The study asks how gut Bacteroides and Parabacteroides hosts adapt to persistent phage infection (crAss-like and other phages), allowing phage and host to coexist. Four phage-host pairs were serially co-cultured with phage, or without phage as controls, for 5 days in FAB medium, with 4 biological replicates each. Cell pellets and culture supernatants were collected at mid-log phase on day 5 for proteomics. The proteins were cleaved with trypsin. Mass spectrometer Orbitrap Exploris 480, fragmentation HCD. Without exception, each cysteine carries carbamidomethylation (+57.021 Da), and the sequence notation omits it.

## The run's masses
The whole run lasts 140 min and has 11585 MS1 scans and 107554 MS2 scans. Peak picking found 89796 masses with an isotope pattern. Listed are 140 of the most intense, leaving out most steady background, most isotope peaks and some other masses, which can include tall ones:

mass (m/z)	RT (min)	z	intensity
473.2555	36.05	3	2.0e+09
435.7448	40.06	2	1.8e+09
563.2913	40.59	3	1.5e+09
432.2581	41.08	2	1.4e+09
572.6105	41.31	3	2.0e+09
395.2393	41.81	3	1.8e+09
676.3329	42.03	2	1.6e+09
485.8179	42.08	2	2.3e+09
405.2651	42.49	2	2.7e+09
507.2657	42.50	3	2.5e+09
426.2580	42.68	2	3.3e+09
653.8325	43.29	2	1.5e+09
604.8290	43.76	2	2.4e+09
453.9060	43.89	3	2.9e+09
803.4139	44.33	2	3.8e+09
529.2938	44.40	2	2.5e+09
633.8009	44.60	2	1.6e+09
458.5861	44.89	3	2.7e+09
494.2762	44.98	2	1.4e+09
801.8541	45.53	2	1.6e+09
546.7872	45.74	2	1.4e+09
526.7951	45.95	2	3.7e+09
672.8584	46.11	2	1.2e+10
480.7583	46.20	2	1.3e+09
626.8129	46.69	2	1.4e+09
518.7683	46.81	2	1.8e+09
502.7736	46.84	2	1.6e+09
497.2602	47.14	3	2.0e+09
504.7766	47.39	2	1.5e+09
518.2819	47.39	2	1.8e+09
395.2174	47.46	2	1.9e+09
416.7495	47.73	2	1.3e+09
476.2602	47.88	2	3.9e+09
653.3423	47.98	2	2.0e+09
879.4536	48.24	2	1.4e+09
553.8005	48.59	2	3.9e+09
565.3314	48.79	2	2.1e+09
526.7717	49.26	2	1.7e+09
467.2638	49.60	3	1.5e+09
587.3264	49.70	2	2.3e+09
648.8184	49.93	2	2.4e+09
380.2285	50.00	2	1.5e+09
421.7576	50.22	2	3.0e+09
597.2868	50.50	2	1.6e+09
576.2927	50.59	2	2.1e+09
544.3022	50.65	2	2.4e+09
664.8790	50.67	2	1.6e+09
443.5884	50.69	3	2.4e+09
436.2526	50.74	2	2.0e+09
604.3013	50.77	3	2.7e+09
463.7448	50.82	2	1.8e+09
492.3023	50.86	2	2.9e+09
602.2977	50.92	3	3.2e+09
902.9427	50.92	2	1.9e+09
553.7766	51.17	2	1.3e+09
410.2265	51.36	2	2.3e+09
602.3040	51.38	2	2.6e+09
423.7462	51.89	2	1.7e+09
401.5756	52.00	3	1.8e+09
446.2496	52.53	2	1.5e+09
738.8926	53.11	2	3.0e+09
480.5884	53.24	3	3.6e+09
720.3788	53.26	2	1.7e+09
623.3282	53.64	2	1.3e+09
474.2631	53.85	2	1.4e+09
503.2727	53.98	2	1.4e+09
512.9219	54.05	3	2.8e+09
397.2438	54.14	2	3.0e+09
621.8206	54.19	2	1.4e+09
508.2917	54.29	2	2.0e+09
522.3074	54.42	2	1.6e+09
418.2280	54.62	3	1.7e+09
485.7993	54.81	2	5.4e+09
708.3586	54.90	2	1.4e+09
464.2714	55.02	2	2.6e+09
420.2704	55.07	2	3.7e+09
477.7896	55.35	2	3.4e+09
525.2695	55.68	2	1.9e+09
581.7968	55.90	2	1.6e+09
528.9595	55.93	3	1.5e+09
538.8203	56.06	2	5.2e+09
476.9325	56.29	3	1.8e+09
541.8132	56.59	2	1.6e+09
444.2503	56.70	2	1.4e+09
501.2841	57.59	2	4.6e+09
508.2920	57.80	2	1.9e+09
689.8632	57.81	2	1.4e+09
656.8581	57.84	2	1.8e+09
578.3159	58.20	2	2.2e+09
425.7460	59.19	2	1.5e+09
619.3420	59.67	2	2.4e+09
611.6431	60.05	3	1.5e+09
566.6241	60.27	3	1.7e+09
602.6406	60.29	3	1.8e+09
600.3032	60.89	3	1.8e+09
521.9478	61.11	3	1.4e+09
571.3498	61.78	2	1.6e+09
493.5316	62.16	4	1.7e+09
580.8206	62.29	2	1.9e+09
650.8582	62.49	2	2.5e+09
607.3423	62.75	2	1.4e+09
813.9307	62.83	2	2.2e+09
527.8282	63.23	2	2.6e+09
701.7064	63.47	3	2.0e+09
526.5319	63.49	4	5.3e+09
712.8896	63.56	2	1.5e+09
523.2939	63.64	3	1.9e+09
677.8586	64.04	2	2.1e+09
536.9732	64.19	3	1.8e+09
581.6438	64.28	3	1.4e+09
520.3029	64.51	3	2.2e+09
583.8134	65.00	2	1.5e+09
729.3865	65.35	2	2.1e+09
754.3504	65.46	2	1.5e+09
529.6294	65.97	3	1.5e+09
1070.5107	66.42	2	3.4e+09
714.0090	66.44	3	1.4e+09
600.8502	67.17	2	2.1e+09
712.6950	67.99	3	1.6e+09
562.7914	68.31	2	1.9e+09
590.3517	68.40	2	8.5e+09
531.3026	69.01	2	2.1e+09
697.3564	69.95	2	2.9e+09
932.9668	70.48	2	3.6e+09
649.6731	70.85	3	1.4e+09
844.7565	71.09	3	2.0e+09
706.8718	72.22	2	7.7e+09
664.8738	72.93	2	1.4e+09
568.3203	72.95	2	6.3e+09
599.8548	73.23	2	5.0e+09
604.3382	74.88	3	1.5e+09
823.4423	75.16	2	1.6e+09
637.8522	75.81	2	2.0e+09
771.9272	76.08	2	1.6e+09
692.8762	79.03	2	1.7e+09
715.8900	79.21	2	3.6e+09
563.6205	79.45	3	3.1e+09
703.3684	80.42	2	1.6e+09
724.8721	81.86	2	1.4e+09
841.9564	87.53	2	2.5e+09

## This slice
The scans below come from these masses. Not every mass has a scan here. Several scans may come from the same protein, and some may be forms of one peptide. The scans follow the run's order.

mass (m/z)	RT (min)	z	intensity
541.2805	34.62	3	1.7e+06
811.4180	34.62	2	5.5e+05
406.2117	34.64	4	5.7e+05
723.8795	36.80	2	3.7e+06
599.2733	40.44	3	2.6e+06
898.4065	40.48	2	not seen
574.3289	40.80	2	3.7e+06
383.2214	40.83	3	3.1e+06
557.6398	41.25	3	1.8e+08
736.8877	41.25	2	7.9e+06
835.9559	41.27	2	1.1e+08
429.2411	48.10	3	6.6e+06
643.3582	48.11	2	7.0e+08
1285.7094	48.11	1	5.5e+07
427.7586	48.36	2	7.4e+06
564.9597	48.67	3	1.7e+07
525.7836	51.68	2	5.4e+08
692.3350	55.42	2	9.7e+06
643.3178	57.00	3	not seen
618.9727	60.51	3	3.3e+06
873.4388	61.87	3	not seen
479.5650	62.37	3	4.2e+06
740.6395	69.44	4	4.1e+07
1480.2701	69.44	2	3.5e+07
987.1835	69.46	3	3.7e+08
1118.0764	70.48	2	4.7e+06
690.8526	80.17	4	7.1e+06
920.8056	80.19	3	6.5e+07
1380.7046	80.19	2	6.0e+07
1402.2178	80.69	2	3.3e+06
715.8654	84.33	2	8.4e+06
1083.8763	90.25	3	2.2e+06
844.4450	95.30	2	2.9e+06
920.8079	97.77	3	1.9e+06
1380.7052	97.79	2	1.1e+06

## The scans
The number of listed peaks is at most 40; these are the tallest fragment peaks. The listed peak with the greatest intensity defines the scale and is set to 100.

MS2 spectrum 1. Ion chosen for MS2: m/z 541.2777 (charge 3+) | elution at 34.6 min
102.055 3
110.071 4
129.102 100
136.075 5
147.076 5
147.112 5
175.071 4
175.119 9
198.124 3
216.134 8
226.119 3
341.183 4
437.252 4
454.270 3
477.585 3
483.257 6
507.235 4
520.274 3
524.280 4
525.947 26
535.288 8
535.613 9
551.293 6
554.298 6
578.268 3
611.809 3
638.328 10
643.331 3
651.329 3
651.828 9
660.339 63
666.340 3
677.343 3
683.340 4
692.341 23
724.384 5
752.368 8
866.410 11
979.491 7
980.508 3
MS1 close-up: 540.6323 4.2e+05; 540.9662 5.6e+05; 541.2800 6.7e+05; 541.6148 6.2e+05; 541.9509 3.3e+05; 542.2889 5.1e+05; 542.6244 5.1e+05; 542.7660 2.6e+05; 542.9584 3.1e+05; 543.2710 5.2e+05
Shortlist:
1. SSKPDKLNNSNYVR	90%
Source protein: LruC domain-containing protein (EAJ06_09615, A0A4Q5HEG5, Bacteroides intestinalis)
Fragment matches: y11^2+ (660.339) | y7 (866.410) | y5 (638.328) | y11-NH3^2+ (651.828) | y1 (175.119) | internal-SK (216.134) | y6 (752.368) | y8 (979.491) | y9^2+ (554.298) | y4 (551.293) | y12^3+ (483.257) | y12^2+ (724.384) | a2 (147.076) | Y immonium (136.075) | internal-KPD (341.183) | b2 (175.071) | y3 (437.252) | internal-SK-H2O (198.124) | y10^2+ (611.809) | y11-H2O^2+ (651.329)

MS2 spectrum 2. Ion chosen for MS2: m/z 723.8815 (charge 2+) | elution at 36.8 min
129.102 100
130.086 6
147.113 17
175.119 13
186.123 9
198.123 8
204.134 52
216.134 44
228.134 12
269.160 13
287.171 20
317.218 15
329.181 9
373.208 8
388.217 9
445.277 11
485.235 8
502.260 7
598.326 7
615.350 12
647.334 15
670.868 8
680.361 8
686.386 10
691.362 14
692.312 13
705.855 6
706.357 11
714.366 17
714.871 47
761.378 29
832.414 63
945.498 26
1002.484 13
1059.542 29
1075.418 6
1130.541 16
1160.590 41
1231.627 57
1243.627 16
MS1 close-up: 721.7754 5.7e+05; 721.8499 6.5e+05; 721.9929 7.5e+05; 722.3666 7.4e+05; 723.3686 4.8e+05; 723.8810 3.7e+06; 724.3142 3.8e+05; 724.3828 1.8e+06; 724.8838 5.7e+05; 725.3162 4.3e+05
Shortlist:
1. SKATNLANSDQIGK	99%
Source protein: LruC domain-containing protein (EAJ06_09615, A0A4Q5HEG5, Bacteroides intestinalis)
Fragment matches: y1-H2O (129.102) | y8 (832.414) | y12 (1231.627) | y2 (204.134) | prec-H2O^2+ (714.871) | b2 (216.134) | y11 (1160.590) | y7 (761.378) | y10 (1059.542) | y9 (945.498) | b3 (287.171) | y1 (147.113) | b11 (1130.541) | b12 (1243.627) | y3 (317.218) | y6 (647.334) | b10 (1002.484) | b3-H2O (269.160) | internal-NL (228.134) | b6 (615.350) | y4 (445.277) | b7 (686.386) | b4 (388.217) | internal-TNL (329.181) | y2-H2O (186.123) | b5-NH3 (485.235) | b2-H2O (198.123) | y13^2+ (680.361) | b5 (502.260) | y1-NH3 (130.086)

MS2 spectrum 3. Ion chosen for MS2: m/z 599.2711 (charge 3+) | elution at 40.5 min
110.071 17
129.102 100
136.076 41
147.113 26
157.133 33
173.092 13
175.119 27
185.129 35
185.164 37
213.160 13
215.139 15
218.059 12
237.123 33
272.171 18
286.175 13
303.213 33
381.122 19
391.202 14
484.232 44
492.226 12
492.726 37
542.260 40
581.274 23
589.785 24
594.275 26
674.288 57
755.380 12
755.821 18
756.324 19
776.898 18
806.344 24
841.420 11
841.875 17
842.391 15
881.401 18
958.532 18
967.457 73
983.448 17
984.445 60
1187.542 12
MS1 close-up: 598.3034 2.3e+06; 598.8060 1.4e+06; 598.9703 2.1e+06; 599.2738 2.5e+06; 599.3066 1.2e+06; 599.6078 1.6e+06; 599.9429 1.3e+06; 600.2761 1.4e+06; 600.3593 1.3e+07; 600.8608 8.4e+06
Shortlist:
1. LATYCGYPDAEHDKR	99%
Source protein: Alpha-ribazole phosphatase (pspA, A0A6N2UF75, Bacteroides intestinalis)
Fragment matches: y8 (967.457) | y11^2+ (674.288) | y8^2+ (484.232) | Y immonium (136.076) | b2 (185.129) | y2 (303.213) | a2 (157.133) | y1 (175.119) | y10^2+ (594.275) | y13^2+ (806.344) | internal-YCG (381.122) | y12^2+ isotope (756.324) | y12^2+ (755.821) | H immonium (110.071) | internal-AT (173.092) | b3 (286.175) | internal-CG (218.059) | y6 (755.380) | y10 (1187.542)

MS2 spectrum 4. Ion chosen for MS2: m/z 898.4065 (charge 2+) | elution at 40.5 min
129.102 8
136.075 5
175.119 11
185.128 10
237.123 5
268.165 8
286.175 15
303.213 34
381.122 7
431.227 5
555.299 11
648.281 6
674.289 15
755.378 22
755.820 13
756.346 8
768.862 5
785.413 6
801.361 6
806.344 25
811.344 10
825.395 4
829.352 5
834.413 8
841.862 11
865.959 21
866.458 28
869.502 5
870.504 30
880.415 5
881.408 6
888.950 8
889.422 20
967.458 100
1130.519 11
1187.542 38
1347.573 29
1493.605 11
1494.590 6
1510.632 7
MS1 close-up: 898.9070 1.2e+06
Same neutral mass as scan 3, in a different charge state and at about the same time. Shared peaks include scan 3's y1, y2, y6, y8, y10, y11^2+, y12^2+ and y13^2+.
Shortlist:
1. LATYCGYPDAEHDKR	99%
Source protein: Alpha-ribazole phosphatase (pspA, A0A6N2UF75, Bacteroides intestinalis)
Fragment matches: y8 (967.458) | y10 (1187.542) | y2 (303.213) | y11 (1347.573) | y13^2+ (806.344) | y6 (755.378) | y11^2+ (674.289) | b3 (286.175) | y12^2+ (755.820) | b13 (1493.605) | y9 (1130.519) | y4 (555.299) | y14^2+ (841.862) | y1 (175.119) | b2 (185.128) | b14^2+ (811.344) | b3-H2O (268.165) | y12 (1510.632) | internal-YCG (381.122) | a7 (801.361) | b6-H2O (648.281) | Y immonium (136.075) | b4-H2O (431.227) | b7 (829.352)

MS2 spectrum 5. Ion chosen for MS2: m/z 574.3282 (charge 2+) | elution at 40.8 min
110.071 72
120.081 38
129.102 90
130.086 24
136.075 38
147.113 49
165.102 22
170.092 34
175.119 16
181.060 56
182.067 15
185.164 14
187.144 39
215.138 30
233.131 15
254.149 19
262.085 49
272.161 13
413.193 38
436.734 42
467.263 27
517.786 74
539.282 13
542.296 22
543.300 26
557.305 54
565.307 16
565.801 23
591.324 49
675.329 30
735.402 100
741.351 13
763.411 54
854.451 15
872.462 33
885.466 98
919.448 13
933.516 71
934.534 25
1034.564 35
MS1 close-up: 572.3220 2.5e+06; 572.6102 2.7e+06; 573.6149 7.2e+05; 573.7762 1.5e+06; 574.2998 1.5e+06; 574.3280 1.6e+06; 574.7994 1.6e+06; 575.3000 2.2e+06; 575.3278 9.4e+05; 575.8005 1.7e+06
Shortlist:
1. ITGICTLNKK	99%
Source protein: SAM-dependent methyltransferase (DW712_13260, A0A414L8M5, Bacteroides intestinalis)
Fragment matches: y1-H2O (129.102) | y9^2+ (517.786) | y8 (933.516) | y6 (763.411) | y1 (147.113) | a2 (187.144) | y9 (1034.564) | b2 (215.138) | y8^2+ (467.263) | y1-NH3 (130.086) | b3-H2O (254.149) | b3 (272.161)

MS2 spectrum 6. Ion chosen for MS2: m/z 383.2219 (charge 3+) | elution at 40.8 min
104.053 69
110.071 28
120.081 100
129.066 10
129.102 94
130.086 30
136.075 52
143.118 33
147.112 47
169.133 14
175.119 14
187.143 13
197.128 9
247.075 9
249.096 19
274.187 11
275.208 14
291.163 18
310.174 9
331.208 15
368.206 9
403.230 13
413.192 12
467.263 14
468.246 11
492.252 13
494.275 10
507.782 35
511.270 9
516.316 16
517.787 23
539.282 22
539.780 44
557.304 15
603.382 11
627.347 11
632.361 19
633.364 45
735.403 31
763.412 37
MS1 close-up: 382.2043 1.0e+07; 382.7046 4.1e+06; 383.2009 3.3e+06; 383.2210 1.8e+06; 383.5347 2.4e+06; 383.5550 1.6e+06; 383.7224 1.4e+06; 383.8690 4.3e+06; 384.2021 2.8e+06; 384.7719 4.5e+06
Same neutral mass as scan 5, at another charge and at about the same time. Recurring here: scan 5's y1, y6, y8^2+ and y9^2+.
Shortlist:
1. ITGICTLNKK	99%
Source protein: SAM-dependent methyltransferase (DW712_13260, A0A414L8M5, Bacteroides intestinalis)
Fragment matches: y1-H2O (129.102) | y1 (147.112) | y6 (763.412) | y1-NH3 (130.086) | y9^2+ (517.787) | y8^2+ (467.263) | y2 (275.208) | a2 (187.143) | y5 (603.382) | b2-H2O (197.128)
Likely co-fragmented peptide: FQHPVAGTYK, charge 3, m/z 383.20; its peaks: y2 (310.174) | b3 (413.192) | y4 (468.246) | y5 (539.282) | y7 (735.403)

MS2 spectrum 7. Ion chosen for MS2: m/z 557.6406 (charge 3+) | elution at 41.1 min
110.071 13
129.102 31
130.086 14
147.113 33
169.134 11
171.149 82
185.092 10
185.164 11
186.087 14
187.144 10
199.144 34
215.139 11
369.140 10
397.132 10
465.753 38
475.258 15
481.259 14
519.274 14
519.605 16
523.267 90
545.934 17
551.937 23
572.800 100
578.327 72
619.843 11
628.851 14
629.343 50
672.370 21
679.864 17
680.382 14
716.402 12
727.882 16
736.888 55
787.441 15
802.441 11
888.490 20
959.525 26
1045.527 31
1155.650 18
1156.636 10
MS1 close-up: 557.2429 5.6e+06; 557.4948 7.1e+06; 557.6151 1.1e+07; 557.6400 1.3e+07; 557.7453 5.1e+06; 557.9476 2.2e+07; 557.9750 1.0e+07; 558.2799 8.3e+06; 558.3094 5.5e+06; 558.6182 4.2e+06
Shortlist:
1. VVESTPVATAGVRQEK	99%
Source protein: SPOR domain-containing protein (DWX27_06445, A0A3E4ILP4, Bacteroides intestinalis)
Fragment matches: a2 (171.149) | y11^2+ (578.327) | y14^2+ (736.888) | b2 (199.144) | y1 (147.113) | y1-H2O (129.102) | y9 (959.525) | y13^2+ (672.370) | y8 (888.490) | y11 (1155.650) | y14-H2O^2+ (727.882) | y7 (787.441) | y1-NH3 (130.086) | y12^2+ (628.851) | y6 (716.402) | y12-H2O^2+ (619.843)

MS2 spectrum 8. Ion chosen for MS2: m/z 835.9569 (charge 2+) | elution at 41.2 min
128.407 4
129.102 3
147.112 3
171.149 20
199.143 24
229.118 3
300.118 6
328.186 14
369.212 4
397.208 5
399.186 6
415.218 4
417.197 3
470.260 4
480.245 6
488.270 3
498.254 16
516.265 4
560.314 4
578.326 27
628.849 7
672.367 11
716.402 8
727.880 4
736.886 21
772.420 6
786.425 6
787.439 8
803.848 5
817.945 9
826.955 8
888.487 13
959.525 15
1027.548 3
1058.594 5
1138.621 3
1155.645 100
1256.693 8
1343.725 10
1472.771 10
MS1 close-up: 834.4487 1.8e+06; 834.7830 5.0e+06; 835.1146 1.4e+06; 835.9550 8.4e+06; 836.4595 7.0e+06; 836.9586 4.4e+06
The same neutral mass as scan 7, at another charge and at about the same time. The peaks in common include that scan's y7, y8, y9, y11, y11^2+, y12^2+, y13^2+ and y14^2+.
Shortlist:
1. VVESTPVATAGVRQEK	99%
Source protein: SPOR domain-containing protein (DWX27_06445, A0A3E4ILP4, Bacteroides intestinalis)
Fragment matches: y11 (1155.645) | y11^2+ (578.326) | b2 (199.143) | y14^2+ (736.886) | a2 (171.149) | b5-H2O (498.254) | y9 (959.525) | b3 (328.186) | y8 (888.487) | y13^2+ (672.367) | y13 (1343.725) | y14 (1472.771) | y7 (787.439) | y6 (716.402) | y12 (1256.693) | prec-H2O^2+ (826.955) | y12^2+ (628.849) | y15^2+ (786.425) | b4-H2O (397.208) | y10 (1058.594) | b5 (516.265) | b4 (415.218) | internal-TPVA (369.212) | y4 (560.314) | y14-H2O^2+ (727.880) | y11-NH3 (1138.621) | internal-VE (229.118) | y1 (147.112) | internal-VEST (417.197) | y1-H2O (129.102) | a5 (488.270)

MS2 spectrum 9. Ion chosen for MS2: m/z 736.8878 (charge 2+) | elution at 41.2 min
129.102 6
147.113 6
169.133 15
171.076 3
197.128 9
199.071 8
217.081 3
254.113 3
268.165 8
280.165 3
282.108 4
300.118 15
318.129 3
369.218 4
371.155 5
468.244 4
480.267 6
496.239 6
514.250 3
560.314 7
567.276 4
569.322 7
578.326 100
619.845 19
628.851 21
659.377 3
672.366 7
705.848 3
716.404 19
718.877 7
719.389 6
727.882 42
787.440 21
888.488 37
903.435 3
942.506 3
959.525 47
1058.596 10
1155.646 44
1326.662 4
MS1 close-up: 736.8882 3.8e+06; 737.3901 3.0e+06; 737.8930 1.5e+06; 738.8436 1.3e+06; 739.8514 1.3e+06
Against scan 8, the neutral mass is about 198.14 Da lighter. The two peak together, so the shorter may have broken off the longer in the ion source. Shared peaks include that scan's y7, y8, y9, y10, y11, y11^2+, y12^2+ and y13^2+. Moved by the same mass: that scan's b4 to 217.081 (b2 here), b5 to 318.129 (b3 here).
Shortlist:
1. ESTPVATAGVRQEK	99%
Source protein: SPOR domain-containing protein (DWX27_06445, A0A3E4ILP4, Bacteroides intestinalis)
Fragment matches: y11^2+ (578.326) | y9 (959.525) | y11 (1155.646) | prec-H2O^2+ (727.882) | y8 (888.488) | y12^2+ (628.851) | y7 (787.440) | y6 (716.404) | y12-H2O^2+ (619.845) | b3-H2O (300.118) | internal-PV-CO (169.133) | y10 (1058.596) | internal-PV (197.128) | b2-H2O (199.071) | internal-PVA (268.165) | y13^2+ (672.366) | y4 (560.314) | y11-H2O^2+ (569.322) | y1 (147.113) | b5-H2O (496.239) | y9^2+ (480.267) | y1-H2O (129.102) | b6-H2O (567.276) | b13 (1326.662) | b2 (217.081) | b3 (318.129) | y9-NH3 (942.506) | b5 (514.250) | y5 (659.377)

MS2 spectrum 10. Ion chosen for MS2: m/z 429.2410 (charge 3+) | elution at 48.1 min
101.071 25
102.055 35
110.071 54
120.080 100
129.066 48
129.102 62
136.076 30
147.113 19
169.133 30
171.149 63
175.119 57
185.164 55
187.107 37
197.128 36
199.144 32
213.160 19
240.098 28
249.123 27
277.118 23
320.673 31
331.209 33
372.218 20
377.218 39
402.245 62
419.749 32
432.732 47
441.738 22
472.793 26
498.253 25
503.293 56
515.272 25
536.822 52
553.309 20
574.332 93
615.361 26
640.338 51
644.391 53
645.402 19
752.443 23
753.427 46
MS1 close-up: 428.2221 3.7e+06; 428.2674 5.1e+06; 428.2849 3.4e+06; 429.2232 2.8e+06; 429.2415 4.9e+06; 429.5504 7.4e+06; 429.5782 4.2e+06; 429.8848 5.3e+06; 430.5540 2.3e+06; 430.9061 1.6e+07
Compared with scan 8, this peptide measures about 385.20 Da lighter. Recurring here: that scan's b2. Moved by the same mass: that scan's y4 to 175.119 (y1 here), y6 to 331.209 (y3 here), y7 to 402.245 (y4 here), y8 to 503.293 (y5 here), y9 to 574.332 (y6 here).
Shortlist:
1. VVESTPVATAGVR	99%
Source protein: SPOR domain-containing protein (DWX27_06445, A0A3E4ILP4, Bacteroides intestinalis)
Fragment matches: y6 (574.332) | a2 (171.149) | y4 (402.245) | y1 (175.119) | y5 (503.293) | y8-NH3 (753.427) | y8-NH3^2+ (377.218) | E immonium (102.055) | y3 (331.209) | b2 (199.144) | b5-H2O (498.253) | y8-H2O (752.443)

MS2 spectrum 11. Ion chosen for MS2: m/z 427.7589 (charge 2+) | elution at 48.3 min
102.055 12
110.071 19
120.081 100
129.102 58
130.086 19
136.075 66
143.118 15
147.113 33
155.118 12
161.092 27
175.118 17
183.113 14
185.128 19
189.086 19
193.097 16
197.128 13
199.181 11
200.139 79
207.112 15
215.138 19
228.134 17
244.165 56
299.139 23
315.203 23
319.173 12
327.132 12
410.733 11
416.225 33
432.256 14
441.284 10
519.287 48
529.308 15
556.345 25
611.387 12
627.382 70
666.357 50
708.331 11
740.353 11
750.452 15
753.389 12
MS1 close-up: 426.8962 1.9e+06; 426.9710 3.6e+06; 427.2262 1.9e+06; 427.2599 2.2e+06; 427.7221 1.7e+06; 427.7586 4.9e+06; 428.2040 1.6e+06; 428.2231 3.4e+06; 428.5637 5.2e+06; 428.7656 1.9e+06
Shortlist:
1. NLALQAPK	99%
Source protein: SAM-dependent methyltransferase (DW712_13260, A0A414L8M5, Bacteroides intestinalis)
Fragment matches: a2 (200.139) | y6 (627.382) | y1-H2O (129.102) | y2 (244.165) | y1 (147.113) | y5 (556.345) | y3 (315.203) | y1-NH3 (130.086) | b2 (228.134)
Likely co-fragmented peptide: TSFSLSGR, charge 2, m/z 427.72; its peaks: y1 (175.118) | b2 (189.086) | y3 (319.173) | y4 (432.256) | y5 (519.287) | y6 (666.357) | y7 (753.389)

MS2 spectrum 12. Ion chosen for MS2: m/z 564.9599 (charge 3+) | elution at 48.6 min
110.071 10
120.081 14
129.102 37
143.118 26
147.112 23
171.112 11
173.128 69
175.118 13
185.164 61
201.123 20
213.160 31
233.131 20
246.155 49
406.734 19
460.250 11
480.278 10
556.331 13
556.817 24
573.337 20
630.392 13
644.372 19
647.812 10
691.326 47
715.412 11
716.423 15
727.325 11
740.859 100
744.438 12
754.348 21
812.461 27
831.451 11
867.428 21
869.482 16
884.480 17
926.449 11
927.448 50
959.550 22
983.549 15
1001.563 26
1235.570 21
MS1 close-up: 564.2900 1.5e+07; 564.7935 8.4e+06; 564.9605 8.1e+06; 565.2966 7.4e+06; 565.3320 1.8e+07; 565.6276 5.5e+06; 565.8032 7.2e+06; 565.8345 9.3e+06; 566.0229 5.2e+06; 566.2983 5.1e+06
Shortlist:
1. VIVSTFNDRASAADAR	90%
Source protein: SPOR domain-containing protein (DWX27_06445, A0A3E4ILP4, Bacteroides intestinalis)
Fragment matches: y14^2+ (740.859) | a2 (185.164) | y2 (246.155) | y13^2+ (691.326) | b2 (213.160) | F immonium (120.081) | y1 (175.118) | y12^2+ (647.812)
Likely co-fragmented peptide: KGIDTLANAVK, charge 2, m/z 565.33; its peaks: y1 (147.112) | y8 (831.451) | b9 (884.480) | b10 (983.549) | y10 (1001.563)

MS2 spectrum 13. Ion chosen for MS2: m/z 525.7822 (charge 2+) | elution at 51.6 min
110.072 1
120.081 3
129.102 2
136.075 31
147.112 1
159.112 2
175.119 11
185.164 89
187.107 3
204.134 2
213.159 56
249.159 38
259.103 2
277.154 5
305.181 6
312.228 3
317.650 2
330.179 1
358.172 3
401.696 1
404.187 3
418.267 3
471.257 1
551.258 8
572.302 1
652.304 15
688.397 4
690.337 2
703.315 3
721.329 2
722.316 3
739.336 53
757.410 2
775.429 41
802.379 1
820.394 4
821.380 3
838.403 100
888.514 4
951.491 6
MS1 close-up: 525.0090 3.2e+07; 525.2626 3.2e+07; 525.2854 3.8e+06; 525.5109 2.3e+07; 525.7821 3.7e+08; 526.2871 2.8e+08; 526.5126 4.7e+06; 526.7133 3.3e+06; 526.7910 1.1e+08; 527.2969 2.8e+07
Shortlist:
1. VIVSTFNDR	99%
Source protein: SPOR domain-containing protein (DWX27_06445, A0A3E4ILP4, Bacteroides intestinalis)
Fragment matches: y7 (838.403) | a2 (185.164) | b2 (213.159) | y6 (739.336) | y5 (652.304) | y1 (175.119) | y4 (551.258) | y8 (951.491) | y7-H2O (820.394) | b3 (312.228) | internal-VS (187.107) | y7-NH3 (821.380) | F immonium (120.081) | y3 (404.187) | y6-NH3 (722.316) | internal-VS-CO (159.112) | y6-H2O (721.329) | y5-H2O^2+ (317.650)
Likely co-fragmented peptide: YISGNVLTGK, charge 2, m/z 526.29; its peaks: y1 (147.112) | y2 (204.134) | b2 (277.154) | y3 (305.181) | y4 (418.267) | y7 (688.397) | y8 (775.429) | y9 (888.514)

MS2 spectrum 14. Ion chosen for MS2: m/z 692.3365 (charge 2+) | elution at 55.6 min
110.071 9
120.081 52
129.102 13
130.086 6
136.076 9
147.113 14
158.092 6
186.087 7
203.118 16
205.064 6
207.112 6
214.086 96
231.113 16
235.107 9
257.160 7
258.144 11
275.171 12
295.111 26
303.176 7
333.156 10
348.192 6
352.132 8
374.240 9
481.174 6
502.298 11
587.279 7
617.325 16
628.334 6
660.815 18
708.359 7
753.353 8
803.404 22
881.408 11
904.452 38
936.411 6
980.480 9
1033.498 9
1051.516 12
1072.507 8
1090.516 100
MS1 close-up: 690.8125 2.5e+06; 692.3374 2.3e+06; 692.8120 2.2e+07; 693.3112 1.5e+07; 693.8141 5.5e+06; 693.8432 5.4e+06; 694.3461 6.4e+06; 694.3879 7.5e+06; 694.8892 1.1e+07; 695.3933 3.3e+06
Shortlist:
1. NAFAVQYATDQR	99%
Source protein: LruC domain-containing protein (EAJ06_09615, A0A4Q5HEG5, Bacteroides intestinalis)
Fragment matches: F immonium (120.081) | y9 (1051.516) | y7 (881.408) | b3 (333.156) | y9-H2O (1033.498) | Y immonium (136.076) | y8 (980.480) | y6 (753.353) | b2 (186.087) | y2 (303.176) | a2 (158.092)
Likely co-fragmented peptide: FM(ox)GETWDQVQK, charge 2, m/z 692.81; its peaks: y1 (147.113) | y2 (275.171) | b2 (295.111) | b3 (352.132) | y3 (374.240) | b4 (481.174) | y4 (502.298) | y5 (617.325) | y6 (803.404) | y7 (904.452) | y9 (1090.516)

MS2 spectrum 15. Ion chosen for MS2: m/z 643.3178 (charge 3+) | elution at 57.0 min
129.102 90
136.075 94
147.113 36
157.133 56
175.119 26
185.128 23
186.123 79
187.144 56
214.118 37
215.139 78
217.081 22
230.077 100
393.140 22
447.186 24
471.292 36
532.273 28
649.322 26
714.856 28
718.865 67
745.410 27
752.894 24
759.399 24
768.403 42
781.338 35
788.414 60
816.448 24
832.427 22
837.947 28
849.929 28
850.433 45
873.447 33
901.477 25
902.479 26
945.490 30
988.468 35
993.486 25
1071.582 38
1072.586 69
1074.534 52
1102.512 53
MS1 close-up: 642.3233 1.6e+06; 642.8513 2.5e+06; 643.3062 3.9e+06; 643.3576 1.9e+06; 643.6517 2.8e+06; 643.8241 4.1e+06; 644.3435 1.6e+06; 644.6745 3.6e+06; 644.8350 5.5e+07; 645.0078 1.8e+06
Shortlist:
1. DNYVSEVKETYEPVQK	90%
Source protein: LruC domain-containing protein (EAJ06_09615, A0A4Q5HEG5, Bacteroides intestinalis)
Fragment matches: b2 (230.077) | Y immonium (136.075) | y1-H2O (129.102) | y12^2+ (718.865) | y14^2+ isotope (850.433) | y13^2+ (768.403) | y4 (471.292) | y1 (147.113) | y14^2+ (849.929) | y8 (993.486) | y13-H2O^2+ (759.399) | b3 (393.140)
Likely co-fragmented peptide: ALNDNNLDELR, charge 2, m/z 643.82; its peaks: y1 (175.119) | b2 (185.128) | y4 (532.273) | y7 (873.447) | y8 (988.468) | y9 (1102.512)

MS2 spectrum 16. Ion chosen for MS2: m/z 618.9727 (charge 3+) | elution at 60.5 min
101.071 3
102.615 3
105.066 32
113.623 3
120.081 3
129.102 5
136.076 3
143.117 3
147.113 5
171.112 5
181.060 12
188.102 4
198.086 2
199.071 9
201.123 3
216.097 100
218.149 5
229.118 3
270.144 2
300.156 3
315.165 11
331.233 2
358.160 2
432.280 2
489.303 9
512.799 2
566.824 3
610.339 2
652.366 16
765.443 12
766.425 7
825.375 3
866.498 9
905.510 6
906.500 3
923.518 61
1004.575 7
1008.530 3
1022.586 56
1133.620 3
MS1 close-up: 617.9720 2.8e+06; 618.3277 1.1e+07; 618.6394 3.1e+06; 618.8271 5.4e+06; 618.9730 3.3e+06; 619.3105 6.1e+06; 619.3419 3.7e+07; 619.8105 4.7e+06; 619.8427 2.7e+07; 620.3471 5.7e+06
Shortlist: unassigned
A peptide near this m/z would explain some peaks: SQVGTLYGTLAK, charge 2, m/z 619.34; its peaks: y1 (147.113) | b2 (216.097) | y2 (218.149) | b3 (315.165) | y3 (331.233) | y4 (432.280) | y5 (489.303) | y6 (652.366) | y8 (866.498) | y9 (923.518) | y10 (1022.586)

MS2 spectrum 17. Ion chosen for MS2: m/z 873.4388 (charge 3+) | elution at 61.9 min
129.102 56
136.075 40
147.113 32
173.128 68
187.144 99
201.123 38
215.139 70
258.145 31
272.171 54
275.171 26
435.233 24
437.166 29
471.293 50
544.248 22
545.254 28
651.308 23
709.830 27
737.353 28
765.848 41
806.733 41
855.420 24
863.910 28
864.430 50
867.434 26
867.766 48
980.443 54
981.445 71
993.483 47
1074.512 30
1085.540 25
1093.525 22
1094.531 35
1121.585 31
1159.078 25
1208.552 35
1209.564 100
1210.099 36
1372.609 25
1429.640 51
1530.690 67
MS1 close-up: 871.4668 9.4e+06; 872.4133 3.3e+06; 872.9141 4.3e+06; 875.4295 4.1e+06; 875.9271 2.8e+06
Relative to scan 15, the neutral mass is about 690.36 Da heavier. The peaks in common include that scan's y1, y4 and y8.
Shortlist:
1. SITFNKDNYVSEVKETYEPVQK	90%
Source protein: LruC domain-containing protein (EAJ06_09615, A0A4Q5HEG5, Bacteroides intestinalis)
Fragment matches: a2 (173.128) | y1-H2O (129.102) | y4 (471.293) | prec-NH3^3+ (867.766) | y8 (993.483) | y20^3+ (806.733) | Y immonium (136.075) | b2 (201.123) | y1 (147.113) | y9 (1121.585) | y2-NH3 (258.145) | b18^2+ (1074.512) | y2 (275.171) | prec-H2O^3+ (867.434) | y18^2+ (1085.540) | y19^2+ (1159.078)
Likely co-fragmented peptide: TITGYDIDQSNTYPR, charge 2, m/z 872.41; its peaks: b2 (215.139) | y2 (272.171) | y3 (435.233) | y6 (737.353) | y8 (980.443) | y9 (1093.525) | y10 (1208.552)

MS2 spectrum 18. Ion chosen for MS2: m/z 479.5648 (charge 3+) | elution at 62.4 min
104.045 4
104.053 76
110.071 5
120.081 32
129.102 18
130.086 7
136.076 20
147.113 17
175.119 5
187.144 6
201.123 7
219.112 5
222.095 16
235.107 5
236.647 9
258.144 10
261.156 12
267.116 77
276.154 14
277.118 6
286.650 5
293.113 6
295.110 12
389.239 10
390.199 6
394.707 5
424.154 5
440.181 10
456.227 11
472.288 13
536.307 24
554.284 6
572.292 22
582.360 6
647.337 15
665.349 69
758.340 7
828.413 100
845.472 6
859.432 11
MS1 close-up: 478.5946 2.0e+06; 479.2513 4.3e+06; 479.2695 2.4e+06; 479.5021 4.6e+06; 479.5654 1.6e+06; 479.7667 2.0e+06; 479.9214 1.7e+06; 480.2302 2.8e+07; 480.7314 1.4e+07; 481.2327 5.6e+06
Shortlist:
1. SAEPNGNTEFIEK selected as M+1	90%
Fragment matches: y5 (665.349) | F immonium (120.081) | y4 (536.307) | y1-H2O (129.102) | y1 (147.113) | y5-H2O (647.337) | y2 (276.154) | y3 (389.239) | y2-H2O (258.144) | y1-NH3 (130.086) | internal-EFI (390.199)

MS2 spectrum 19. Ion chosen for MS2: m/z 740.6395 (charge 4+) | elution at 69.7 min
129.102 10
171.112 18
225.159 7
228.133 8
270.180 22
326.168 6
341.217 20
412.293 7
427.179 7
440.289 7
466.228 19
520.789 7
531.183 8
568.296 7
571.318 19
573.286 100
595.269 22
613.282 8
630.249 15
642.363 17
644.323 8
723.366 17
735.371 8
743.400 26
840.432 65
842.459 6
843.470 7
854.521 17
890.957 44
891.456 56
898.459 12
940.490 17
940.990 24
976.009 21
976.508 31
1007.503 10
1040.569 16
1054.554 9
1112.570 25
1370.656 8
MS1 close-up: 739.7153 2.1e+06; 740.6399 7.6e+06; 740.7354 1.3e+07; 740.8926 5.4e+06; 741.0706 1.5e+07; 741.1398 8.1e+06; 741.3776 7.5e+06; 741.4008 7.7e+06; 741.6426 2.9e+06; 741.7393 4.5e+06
Shortlist:
1. AKQQELAEPQTAEPVEVAPTVTAPVEAR	60%
2. anything else	40%
Source protein: SPOR domain-containing protein (DWX27_06445, A0A3E4ILP4, Bacteroides intestinalis), if the peptide is right
Fragment matches: y7 (743.400) | y5 (571.318) | y10 (1040.569) | b8 (898.459) | y10^2+ (520.789)
Likely co-fragmented peptide: LGVAVTPLVEEPGDTQRPVDK, charge 3, m/z 740.73; its peaks: b2 (171.112) | b3 (270.180) | b4 (341.217) | y7 (843.470) | y10 (1112.570) | y12 (1370.656)

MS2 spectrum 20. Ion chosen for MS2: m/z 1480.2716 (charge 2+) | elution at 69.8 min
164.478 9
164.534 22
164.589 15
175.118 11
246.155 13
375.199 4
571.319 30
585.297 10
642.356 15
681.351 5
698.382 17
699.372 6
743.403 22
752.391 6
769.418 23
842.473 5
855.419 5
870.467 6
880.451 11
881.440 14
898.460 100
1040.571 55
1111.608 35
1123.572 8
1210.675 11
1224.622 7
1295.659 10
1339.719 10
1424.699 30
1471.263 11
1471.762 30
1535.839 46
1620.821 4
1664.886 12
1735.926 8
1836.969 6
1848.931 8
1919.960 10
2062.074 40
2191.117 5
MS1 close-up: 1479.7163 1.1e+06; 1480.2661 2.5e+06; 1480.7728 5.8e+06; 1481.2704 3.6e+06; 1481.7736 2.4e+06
Shortlist:
1. AKQQELAEPQTAEPVEVAPTVTAPVEAR	99%
Source protein: SPOR domain-containing protein (DWX27_06445, A0A3E4ILP4, Bacteroides intestinalis)
Fragment matches: b8 (898.460) | y10 (1040.571) | y15 (1535.839) | y20 (2062.074) | y11 (1111.608) | y5 (571.319) | prec-NH3^2+ (1471.762) | b13 (1424.699) | b7 (769.418) | y7 (743.403) | b6 (698.382) | y6 (642.356) | b8-NH3 (881.440) | y2 (246.155) | y16 (1664.886) | b8-H2O (880.451) | prec-H2O^2+ (1471.263) | y1 (175.118) | y12 (1210.675) | b12 (1295.659) | b18 (1919.960) | b5 (585.297) | y13 (1339.719) | b17 (1848.931) | y17 (1735.926) | b10 (1123.572) | b11 (1224.622) | y18 (1836.969) | a8 (870.467) | b7-NH3 (752.391) | b6-NH3 (681.351) | y21 (2191.117) | y8 (842.473) | y3 (375.199) | b15 (1620.821)

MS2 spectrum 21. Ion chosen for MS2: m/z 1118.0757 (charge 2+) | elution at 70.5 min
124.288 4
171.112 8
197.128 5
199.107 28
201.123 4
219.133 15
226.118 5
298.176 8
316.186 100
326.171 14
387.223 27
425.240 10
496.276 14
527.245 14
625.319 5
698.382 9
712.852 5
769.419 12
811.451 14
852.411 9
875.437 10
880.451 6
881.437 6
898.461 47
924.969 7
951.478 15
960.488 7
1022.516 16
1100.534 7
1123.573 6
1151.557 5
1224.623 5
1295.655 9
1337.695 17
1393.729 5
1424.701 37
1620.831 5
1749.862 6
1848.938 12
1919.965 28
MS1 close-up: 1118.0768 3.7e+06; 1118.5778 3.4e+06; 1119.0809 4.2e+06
Relative to scan 20, this peptide measures about 724.39 Da lighter. Shared peaks include scan 20's b8, b10, b11, b12, b13, b15, b17 and b18. Shifted by that mass: scan 20's y10 to 316.186 (y3 here), y11 to 387.223 (y4 here), y15 to 811.451 (y8 here), y20 to 1337.695 (y13 here).
Shortlist:
1. AKQQELAEPQTAEPVEVAPTV	99%
Source protein: SPOR domain-containing protein (DWX27_06445, A0A3E4ILP4, Bacteroides intestinalis)
Fragment matches: y3 (316.186) | b8 (898.461) | b13 (1424.701) | b18 (1919.965) | internal-PT (199.107) | y4 (387.223) | y13 (1337.695) | y2 (219.133) | b18-H2O^2+ (951.478) | internal-EPV (326.171) | y8 (811.451) | internal-PQTAE (527.245) | internal-PVEVA (496.276) | b7 (769.419) | b17 (1848.938) | b16^2+ (875.437) | internal-PVEV (425.240) | b12 (1295.655) | b6 (698.382) | internal-VA (171.112) | y3-H2O (298.176) | b18^2+ (960.488) | b17^2+ (924.969) | b16 (1749.862) | b10 (1123.573) | b8-H2O (880.451) | b8-NH3 (881.437) | b15 (1620.831) | b11 (1224.623) | b13^2+ (712.852) | internal-PV (197.128) | internal-PQ (226.118) | y2-H2O (201.123)

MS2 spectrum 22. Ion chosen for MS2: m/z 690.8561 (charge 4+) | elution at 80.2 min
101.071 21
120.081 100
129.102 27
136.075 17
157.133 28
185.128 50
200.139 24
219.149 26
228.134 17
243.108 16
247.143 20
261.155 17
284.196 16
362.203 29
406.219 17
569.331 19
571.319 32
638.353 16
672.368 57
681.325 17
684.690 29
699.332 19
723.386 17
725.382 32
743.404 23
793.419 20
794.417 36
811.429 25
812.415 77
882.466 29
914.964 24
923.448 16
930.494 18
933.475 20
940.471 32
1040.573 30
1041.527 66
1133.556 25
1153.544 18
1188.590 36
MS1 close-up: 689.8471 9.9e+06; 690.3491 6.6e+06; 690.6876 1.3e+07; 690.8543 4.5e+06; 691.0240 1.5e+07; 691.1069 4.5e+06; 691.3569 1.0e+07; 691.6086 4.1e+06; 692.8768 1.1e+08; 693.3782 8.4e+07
Relative to scan 20, the neutral mass is about 199.13 Da lighter. Recurring here: that scan's y5, y7 and y10. Moved by the same mass: that scan's b8 to 699.332 (b6 here).
Shortlist:
1. QQELAEPQTAEPVEVAPTVTAPVEAR	60%
2. anything else	40%
Source protein: SPOR domain-containing protein (DWX27_06445, A0A3E4ILP4, Bacteroides intestinalis), if the peptide is right
Fragment matches: y5 (571.319) | y7-H2O (725.382) | y10 (1040.573) | y7 (743.404) | a1 (101.071) | b6 (699.332) | b6-H2O (681.325)
Likely co-fragmented peptide: LAVEGVNQAFTQSSYLTNK, charge 3, m/z 690.69; its peaks: b2 (185.128) | y2 (261.155) | b3 (284.196) | y3 (362.203) | b6 (569.331) | y5 (638.353) | b8 (811.429) | y7 (812.415) | b9 (882.466) | y8 (940.471) | y9 (1041.527) | y10 (1188.590)

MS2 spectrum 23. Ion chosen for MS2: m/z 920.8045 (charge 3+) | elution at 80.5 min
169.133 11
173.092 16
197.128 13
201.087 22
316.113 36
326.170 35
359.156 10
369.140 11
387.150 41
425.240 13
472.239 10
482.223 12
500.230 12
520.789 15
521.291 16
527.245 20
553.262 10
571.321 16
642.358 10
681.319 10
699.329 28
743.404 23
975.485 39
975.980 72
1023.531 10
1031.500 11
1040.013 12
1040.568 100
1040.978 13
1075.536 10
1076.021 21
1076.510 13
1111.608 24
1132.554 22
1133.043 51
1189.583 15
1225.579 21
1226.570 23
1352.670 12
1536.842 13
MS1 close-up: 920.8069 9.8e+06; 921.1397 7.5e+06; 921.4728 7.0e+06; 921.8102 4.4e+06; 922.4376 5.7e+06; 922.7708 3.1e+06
Compared with scan 20, this peptide measures about 199.14 Da lighter. Shared peaks include that scan's y5, y6, y7, y10 and y11. Shifted by that mass: scan 20's b8 to 699.329 (b6 here), b13 to 1225.579 (b11 here).
Shortlist:
1. QQELAEPQTAEPVEVAPTVTAPVEAR	90%
Source protein: SPOR domain-containing protein (DWX27_06445, A0A3E4ILP4, Bacteroides intestinalis)
Fragment matches: y10 (1040.568) | internal-EPV (326.170) | b6 (699.329) | y11 (1111.608) | y7 (743.404) | b11 (1225.579) | internal-PQTAE (527.245) | y10^2+ isotope (521.291) | y5 (571.321) | y10^2+ (520.789) | internal-PVEV (425.240) | b4-NH3 (482.223) | b3-NH3 (369.140) | y6 (642.358) | b6-H2O (681.319) | b5-NH3 (553.262)

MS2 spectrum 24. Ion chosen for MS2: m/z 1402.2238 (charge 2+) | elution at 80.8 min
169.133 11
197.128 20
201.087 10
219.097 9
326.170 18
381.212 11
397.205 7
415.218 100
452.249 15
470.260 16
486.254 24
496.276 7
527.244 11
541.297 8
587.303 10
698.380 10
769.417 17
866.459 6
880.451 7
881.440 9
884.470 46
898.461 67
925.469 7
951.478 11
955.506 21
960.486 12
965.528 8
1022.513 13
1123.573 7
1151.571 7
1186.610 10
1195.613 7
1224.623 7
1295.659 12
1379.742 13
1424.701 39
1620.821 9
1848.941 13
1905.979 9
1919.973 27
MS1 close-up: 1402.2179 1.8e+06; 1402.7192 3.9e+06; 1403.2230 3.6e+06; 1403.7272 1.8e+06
Compared with scan 20, the neutral mass is about 156.10 Da lighter. Recurring here: that scan's b8, b10, b11, b12, b13, b15, b17 and b18. Moved by the same mass: scan 20's y3 to 219.097 (y2 here), y5 to 415.218 (y4 here), y6 to 486.254 (y5 here), y7 to 587.303 (y6 here), y10 to 884.470 (y9 here).
Shortlist:
1. AKQQELAEPQTAEPVEVAPTVTAPVEA	99%
Source protein: SPOR domain-containing protein (DWX27_06445, A0A3E4ILP4, Bacteroides intestinalis)
Fragment matches: y4 (415.218) | b8 (898.461) | y9 (884.470) | b13 (1424.701) | b18 (1919.973) | y5 (486.254) | y10 (955.506) | internal-PV (197.128) | internal-EPV (326.170) | b7 (769.417) | internal-PTVTA (470.260) | b17 (1848.941) | y14 (1379.742) | b18^2+ (960.486) | b12 (1295.659) | internal-PV-CO (169.133) | b18-H2O^2+ (951.478) | internal-PQTAE (527.244) | b23-NH3^2+ (1186.610) | y6 (587.303) | y2-H2O (201.087) | b6 (698.380) | y19 (1905.979) | b8-NH3 (881.440) | y2 (219.097) | b15 (1620.821) | y4-H2O (397.205) | b10 (1123.573) | b11 (1224.623) | b8-H2O (880.451) | internal-PVEVA (496.276) | y9-H2O (866.459)

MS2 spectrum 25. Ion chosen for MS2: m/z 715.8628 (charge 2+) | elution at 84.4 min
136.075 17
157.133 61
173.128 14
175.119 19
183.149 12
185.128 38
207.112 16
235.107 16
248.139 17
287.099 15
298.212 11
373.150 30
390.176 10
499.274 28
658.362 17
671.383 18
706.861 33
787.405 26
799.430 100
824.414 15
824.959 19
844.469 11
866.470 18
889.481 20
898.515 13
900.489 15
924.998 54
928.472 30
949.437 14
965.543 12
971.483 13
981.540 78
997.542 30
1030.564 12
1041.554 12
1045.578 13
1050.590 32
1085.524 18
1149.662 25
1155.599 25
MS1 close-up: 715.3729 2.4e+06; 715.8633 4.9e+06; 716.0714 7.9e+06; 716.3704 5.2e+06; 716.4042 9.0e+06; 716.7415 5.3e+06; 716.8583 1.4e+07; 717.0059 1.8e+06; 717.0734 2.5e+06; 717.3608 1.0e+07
Shortlist:
1. QFNLEPADIIDR	90%
Source protein: ATPase (DWZ95_09925, A0A415N9S1, Bacteroides intestinalis)
Fragment matches: y7 (799.430) | prec-H2O^2+ (706.861) | b3-NH3 (373.150) | y8 (928.472) | y10 (1155.599) | y1 (175.119) | a2 (248.139) | y9 (1041.554) | b3 (390.176)
Likely co-fragmented peptide: AILAEIRPADVPLEQLNQR, charge 3, m/z 716.07; its peaks: b2 (185.128) | b3 (298.212) | y5 (658.362) | y6 (787.405) | y7 (900.489) | y8 (997.542) | b10 (1050.590) | b11 (1149.662)

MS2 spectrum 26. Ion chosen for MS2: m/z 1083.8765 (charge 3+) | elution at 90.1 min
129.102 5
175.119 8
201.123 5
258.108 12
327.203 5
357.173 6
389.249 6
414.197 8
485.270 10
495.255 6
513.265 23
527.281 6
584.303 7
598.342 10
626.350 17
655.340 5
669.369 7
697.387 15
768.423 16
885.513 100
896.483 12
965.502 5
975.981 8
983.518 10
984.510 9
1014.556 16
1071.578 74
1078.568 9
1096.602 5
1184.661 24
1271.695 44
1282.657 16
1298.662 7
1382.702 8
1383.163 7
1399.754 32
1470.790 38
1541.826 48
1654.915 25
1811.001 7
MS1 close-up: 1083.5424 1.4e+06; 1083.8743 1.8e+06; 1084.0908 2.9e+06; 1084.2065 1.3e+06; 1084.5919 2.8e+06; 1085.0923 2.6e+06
Shortlist: unknown

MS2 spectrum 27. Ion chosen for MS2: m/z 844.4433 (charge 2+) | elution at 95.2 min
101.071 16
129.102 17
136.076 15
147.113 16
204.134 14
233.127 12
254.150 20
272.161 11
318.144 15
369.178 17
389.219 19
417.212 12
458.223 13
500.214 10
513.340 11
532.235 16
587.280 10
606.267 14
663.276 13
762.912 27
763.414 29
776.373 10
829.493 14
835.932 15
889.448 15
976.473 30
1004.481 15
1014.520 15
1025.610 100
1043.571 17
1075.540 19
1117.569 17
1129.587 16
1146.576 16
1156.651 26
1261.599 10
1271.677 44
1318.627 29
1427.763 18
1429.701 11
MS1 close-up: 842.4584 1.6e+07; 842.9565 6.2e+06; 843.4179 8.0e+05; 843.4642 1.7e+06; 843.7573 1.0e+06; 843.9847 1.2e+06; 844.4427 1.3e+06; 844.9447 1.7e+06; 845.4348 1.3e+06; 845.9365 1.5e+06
Shortlist:
1. YPGVDMPVALTQIAGR	90%
Source protein: SAM-dependent methyltransferase (DW712_13260, A0A414L8M5, Bacteroides intestinalis)
Fragment matches: y10 (1025.610) | y12 (1271.677) | y15^2+ isotope (763.414) | y15^2+ (762.912) | y11 (1156.651) | internal-PGV (254.150) | a4 (389.219) | y14 (1427.763) | internal-PGVD (369.178) | Q immonium (101.071) | b5 (532.235) | b3 (318.144) | prec-NH3^2+ (835.932) | Y immonium (136.076) | y8 (829.493) | b6 (663.276) | b4 (417.212) | a2 (233.127) | internal-PGVDM (500.214)
Likely co-fragmented peptide: IGTVGDAVSYIEEHAK, charge 2, m/z 844.93; its peaks: y1 (147.113) | b3 (272.161) | y8 (976.473) | y9 (1075.540) | y10 (1146.576) | y11 (1261.599) | y12 (1318.627)

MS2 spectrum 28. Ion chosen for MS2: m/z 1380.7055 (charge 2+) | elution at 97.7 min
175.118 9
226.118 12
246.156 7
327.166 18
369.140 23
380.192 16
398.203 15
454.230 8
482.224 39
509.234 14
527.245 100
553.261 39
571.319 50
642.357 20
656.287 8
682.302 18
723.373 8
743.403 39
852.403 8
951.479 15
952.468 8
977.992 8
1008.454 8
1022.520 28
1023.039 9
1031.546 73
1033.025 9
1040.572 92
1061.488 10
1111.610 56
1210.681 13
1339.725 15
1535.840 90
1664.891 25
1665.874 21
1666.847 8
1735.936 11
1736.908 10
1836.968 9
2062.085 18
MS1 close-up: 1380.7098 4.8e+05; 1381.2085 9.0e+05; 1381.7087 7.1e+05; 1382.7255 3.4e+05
The same neutral mass as scan 23, in a different charge state, but 17 min later. Shared peaks include that scan's y5, y6, y7, y10 and y11.
Shortlist:
1. QQELAEPQTAEPVEVAPTVTAPVEAR	99%
Source protein: SPOR domain-containing protein (DWX27_06445, A0A3E4ILP4, Bacteroides intestinalis)
Fragment matches: internal-PQTAE (527.245) | y10 (1040.572) | y15 (1535.840) | y20^2+ (1031.546) | y11 (1111.610) | y5 (571.319) | y7 (743.403) | b5-NH3 (553.261) | b4-NH3 (482.224) | y16 (1664.891) | b3-NH3 (369.140) | y6 (642.357) | b6-NH3 (682.302) | y20 (2062.085) | internal-PQT (327.166) | y13 (1339.725) | internal-PQTA (398.203) | y12 (1210.681) | internal-PQ (226.118) | y17 (1735.936) | y20-NH3^2+ (1023.039) | y18 (1836.968) | y1 (175.118) | b9-NH3 (1008.454) | y2 (246.156)

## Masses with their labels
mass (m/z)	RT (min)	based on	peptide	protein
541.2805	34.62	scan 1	SSKPDKLNNSNYVR	LruC domain-containing protein (A0A4Q5HEG5)
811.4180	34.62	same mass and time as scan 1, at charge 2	SSKPDKLNNSNYVR	LruC domain-containing protein (A0A4Q5HEG5)
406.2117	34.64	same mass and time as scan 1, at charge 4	SSKPDKLNNSNYVR	LruC domain-containing protein (A0A4Q5HEG5)
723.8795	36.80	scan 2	SKATNLANSDQIGK	LruC domain-containing protein (A0A4Q5HEG5)
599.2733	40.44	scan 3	LATYCGYPDAEHDKR	pspA
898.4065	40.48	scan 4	LATYCGYPDAEHDKR	pspA
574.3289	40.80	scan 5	ITGICTLNKK	SAM-dependent methyltransferase (A0A414L8M5)
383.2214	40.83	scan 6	ITGICTLNKK	SAM-dependent methyltransferase (A0A414L8M5)
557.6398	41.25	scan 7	VVESTPVATAGVRQEK	SPOR domain-containing protein (A0A3E4ILP4)
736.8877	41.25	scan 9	ESTPVATAGVRQEK	SPOR domain-containing protein (A0A3E4ILP4)
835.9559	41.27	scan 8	VVESTPVATAGVRQEK	SPOR domain-containing protein (A0A3E4ILP4)
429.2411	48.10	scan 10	VVESTPVATAGVR	SPOR domain-containing protein (A0A3E4ILP4)
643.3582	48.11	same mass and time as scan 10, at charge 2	VVESTPVATAGVR	SPOR domain-containing protein (A0A3E4ILP4)
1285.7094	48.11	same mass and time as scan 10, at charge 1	VVESTPVATAGVR	SPOR domain-containing protein (A0A3E4ILP4)
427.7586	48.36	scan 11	NLALQAPK	SAM-dependent methyltransferase (A0A414L8M5)
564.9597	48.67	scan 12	VIVSTFNDRASAADAR	SPOR domain-containing protein (A0A3E4ILP4)
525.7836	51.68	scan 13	VIVSTFNDR	SPOR domain-containing protein (A0A3E4ILP4)
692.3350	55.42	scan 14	NAFAVQYATDQR	LruC domain-containing protein (A0A4Q5HEG5)
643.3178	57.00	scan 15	DNYVSEVKETYEPVQK	LruC domain-containing protein (A0A4Q5HEG5)
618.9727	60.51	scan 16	unlabelled	-
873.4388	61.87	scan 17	SITFNKDNYVSEVKETYEPVQK	LruC domain-containing protein (A0A4Q5HEG5)
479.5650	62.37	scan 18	SAEPNGNTEFIEK selected as M+1	-
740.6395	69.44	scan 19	AKQQELAEPQTAEPVEVAPTVTAPVEAR (uncertain)	SPOR domain-containing protein (A0A3E4ILP4), if the peptide is right
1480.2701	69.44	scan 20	AKQQELAEPQTAEPVEVAPTVTAPVEAR	SPOR domain-containing protein (A0A3E4ILP4)
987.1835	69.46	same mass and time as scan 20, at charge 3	AKQQELAEPQTAEPVEVAPTVTAPVEAR	SPOR domain-containing protein (A0A3E4ILP4)
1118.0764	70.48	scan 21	AKQQELAEPQTAEPVEVAPTV	SPOR domain-containing protein (A0A3E4ILP4)
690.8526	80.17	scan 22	QQELAEPQTAEPVEVAPTVTAPVEAR (uncertain)	SPOR domain-containing protein (A0A3E4ILP4), if the peptide is right
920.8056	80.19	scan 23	QQELAEPQTAEPVEVAPTVTAPVEAR	SPOR domain-containing protein (A0A3E4ILP4)
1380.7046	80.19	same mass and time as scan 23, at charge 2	QQELAEPQTAEPVEVAPTVTAPVEAR	SPOR domain-containing protein (A0A3E4ILP4)
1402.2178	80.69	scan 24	AKQQELAEPQTAEPVEVAPTVTAPVEA	SPOR domain-containing protein (A0A3E4ILP4)
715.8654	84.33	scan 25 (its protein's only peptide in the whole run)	QFNLEPADIIDR	ATPase (A0A415N9S1) (rests on one peptide)
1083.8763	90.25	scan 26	unlabelled	-
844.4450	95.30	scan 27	YPGVDMPVALTQIAGR	SAM-dependent methyltransferase (A0A414L8M5)
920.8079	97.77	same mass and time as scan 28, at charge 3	QQELAEPQTAEPVEVAPTVTAPVEAR	SPOR domain-containing protein (A0A3E4ILP4)
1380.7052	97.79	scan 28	QQELAEPQTAEPVEVAPTVTAPVEAR	SPOR domain-containing protein (A0A3E4ILP4)

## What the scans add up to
- Scans 1, 2, 14, 15 and 17: 5 peptides of LruC domain-containing protein (EAJ06_09615, A0A4Q5HEG5, Bacteroides intestinalis). These scans cover residues 211-224, 479-500, 508-519 and 598-611 of its 673 residues.
- Scans 5, 6, 11 and 27: 3 peptides of SAM-dependent methyltransferase (DW712_13260, A0A414L8M5, Bacteroides intestinalis). These scans cover residues 21-44 and 337-346 of its 408 residues.
- Scans 7, 8, 9, 10, 12, 13, 20, 21, 23, 24 and 28: 9 peptides of SPOR domain-containing protein (DWX27_06445, A0A3E4ILP4, Bacteroides intestinalis). These scans cover residues 34-77 and 130-145 of its 168 residues. Scans 19 and 22 may belong here too.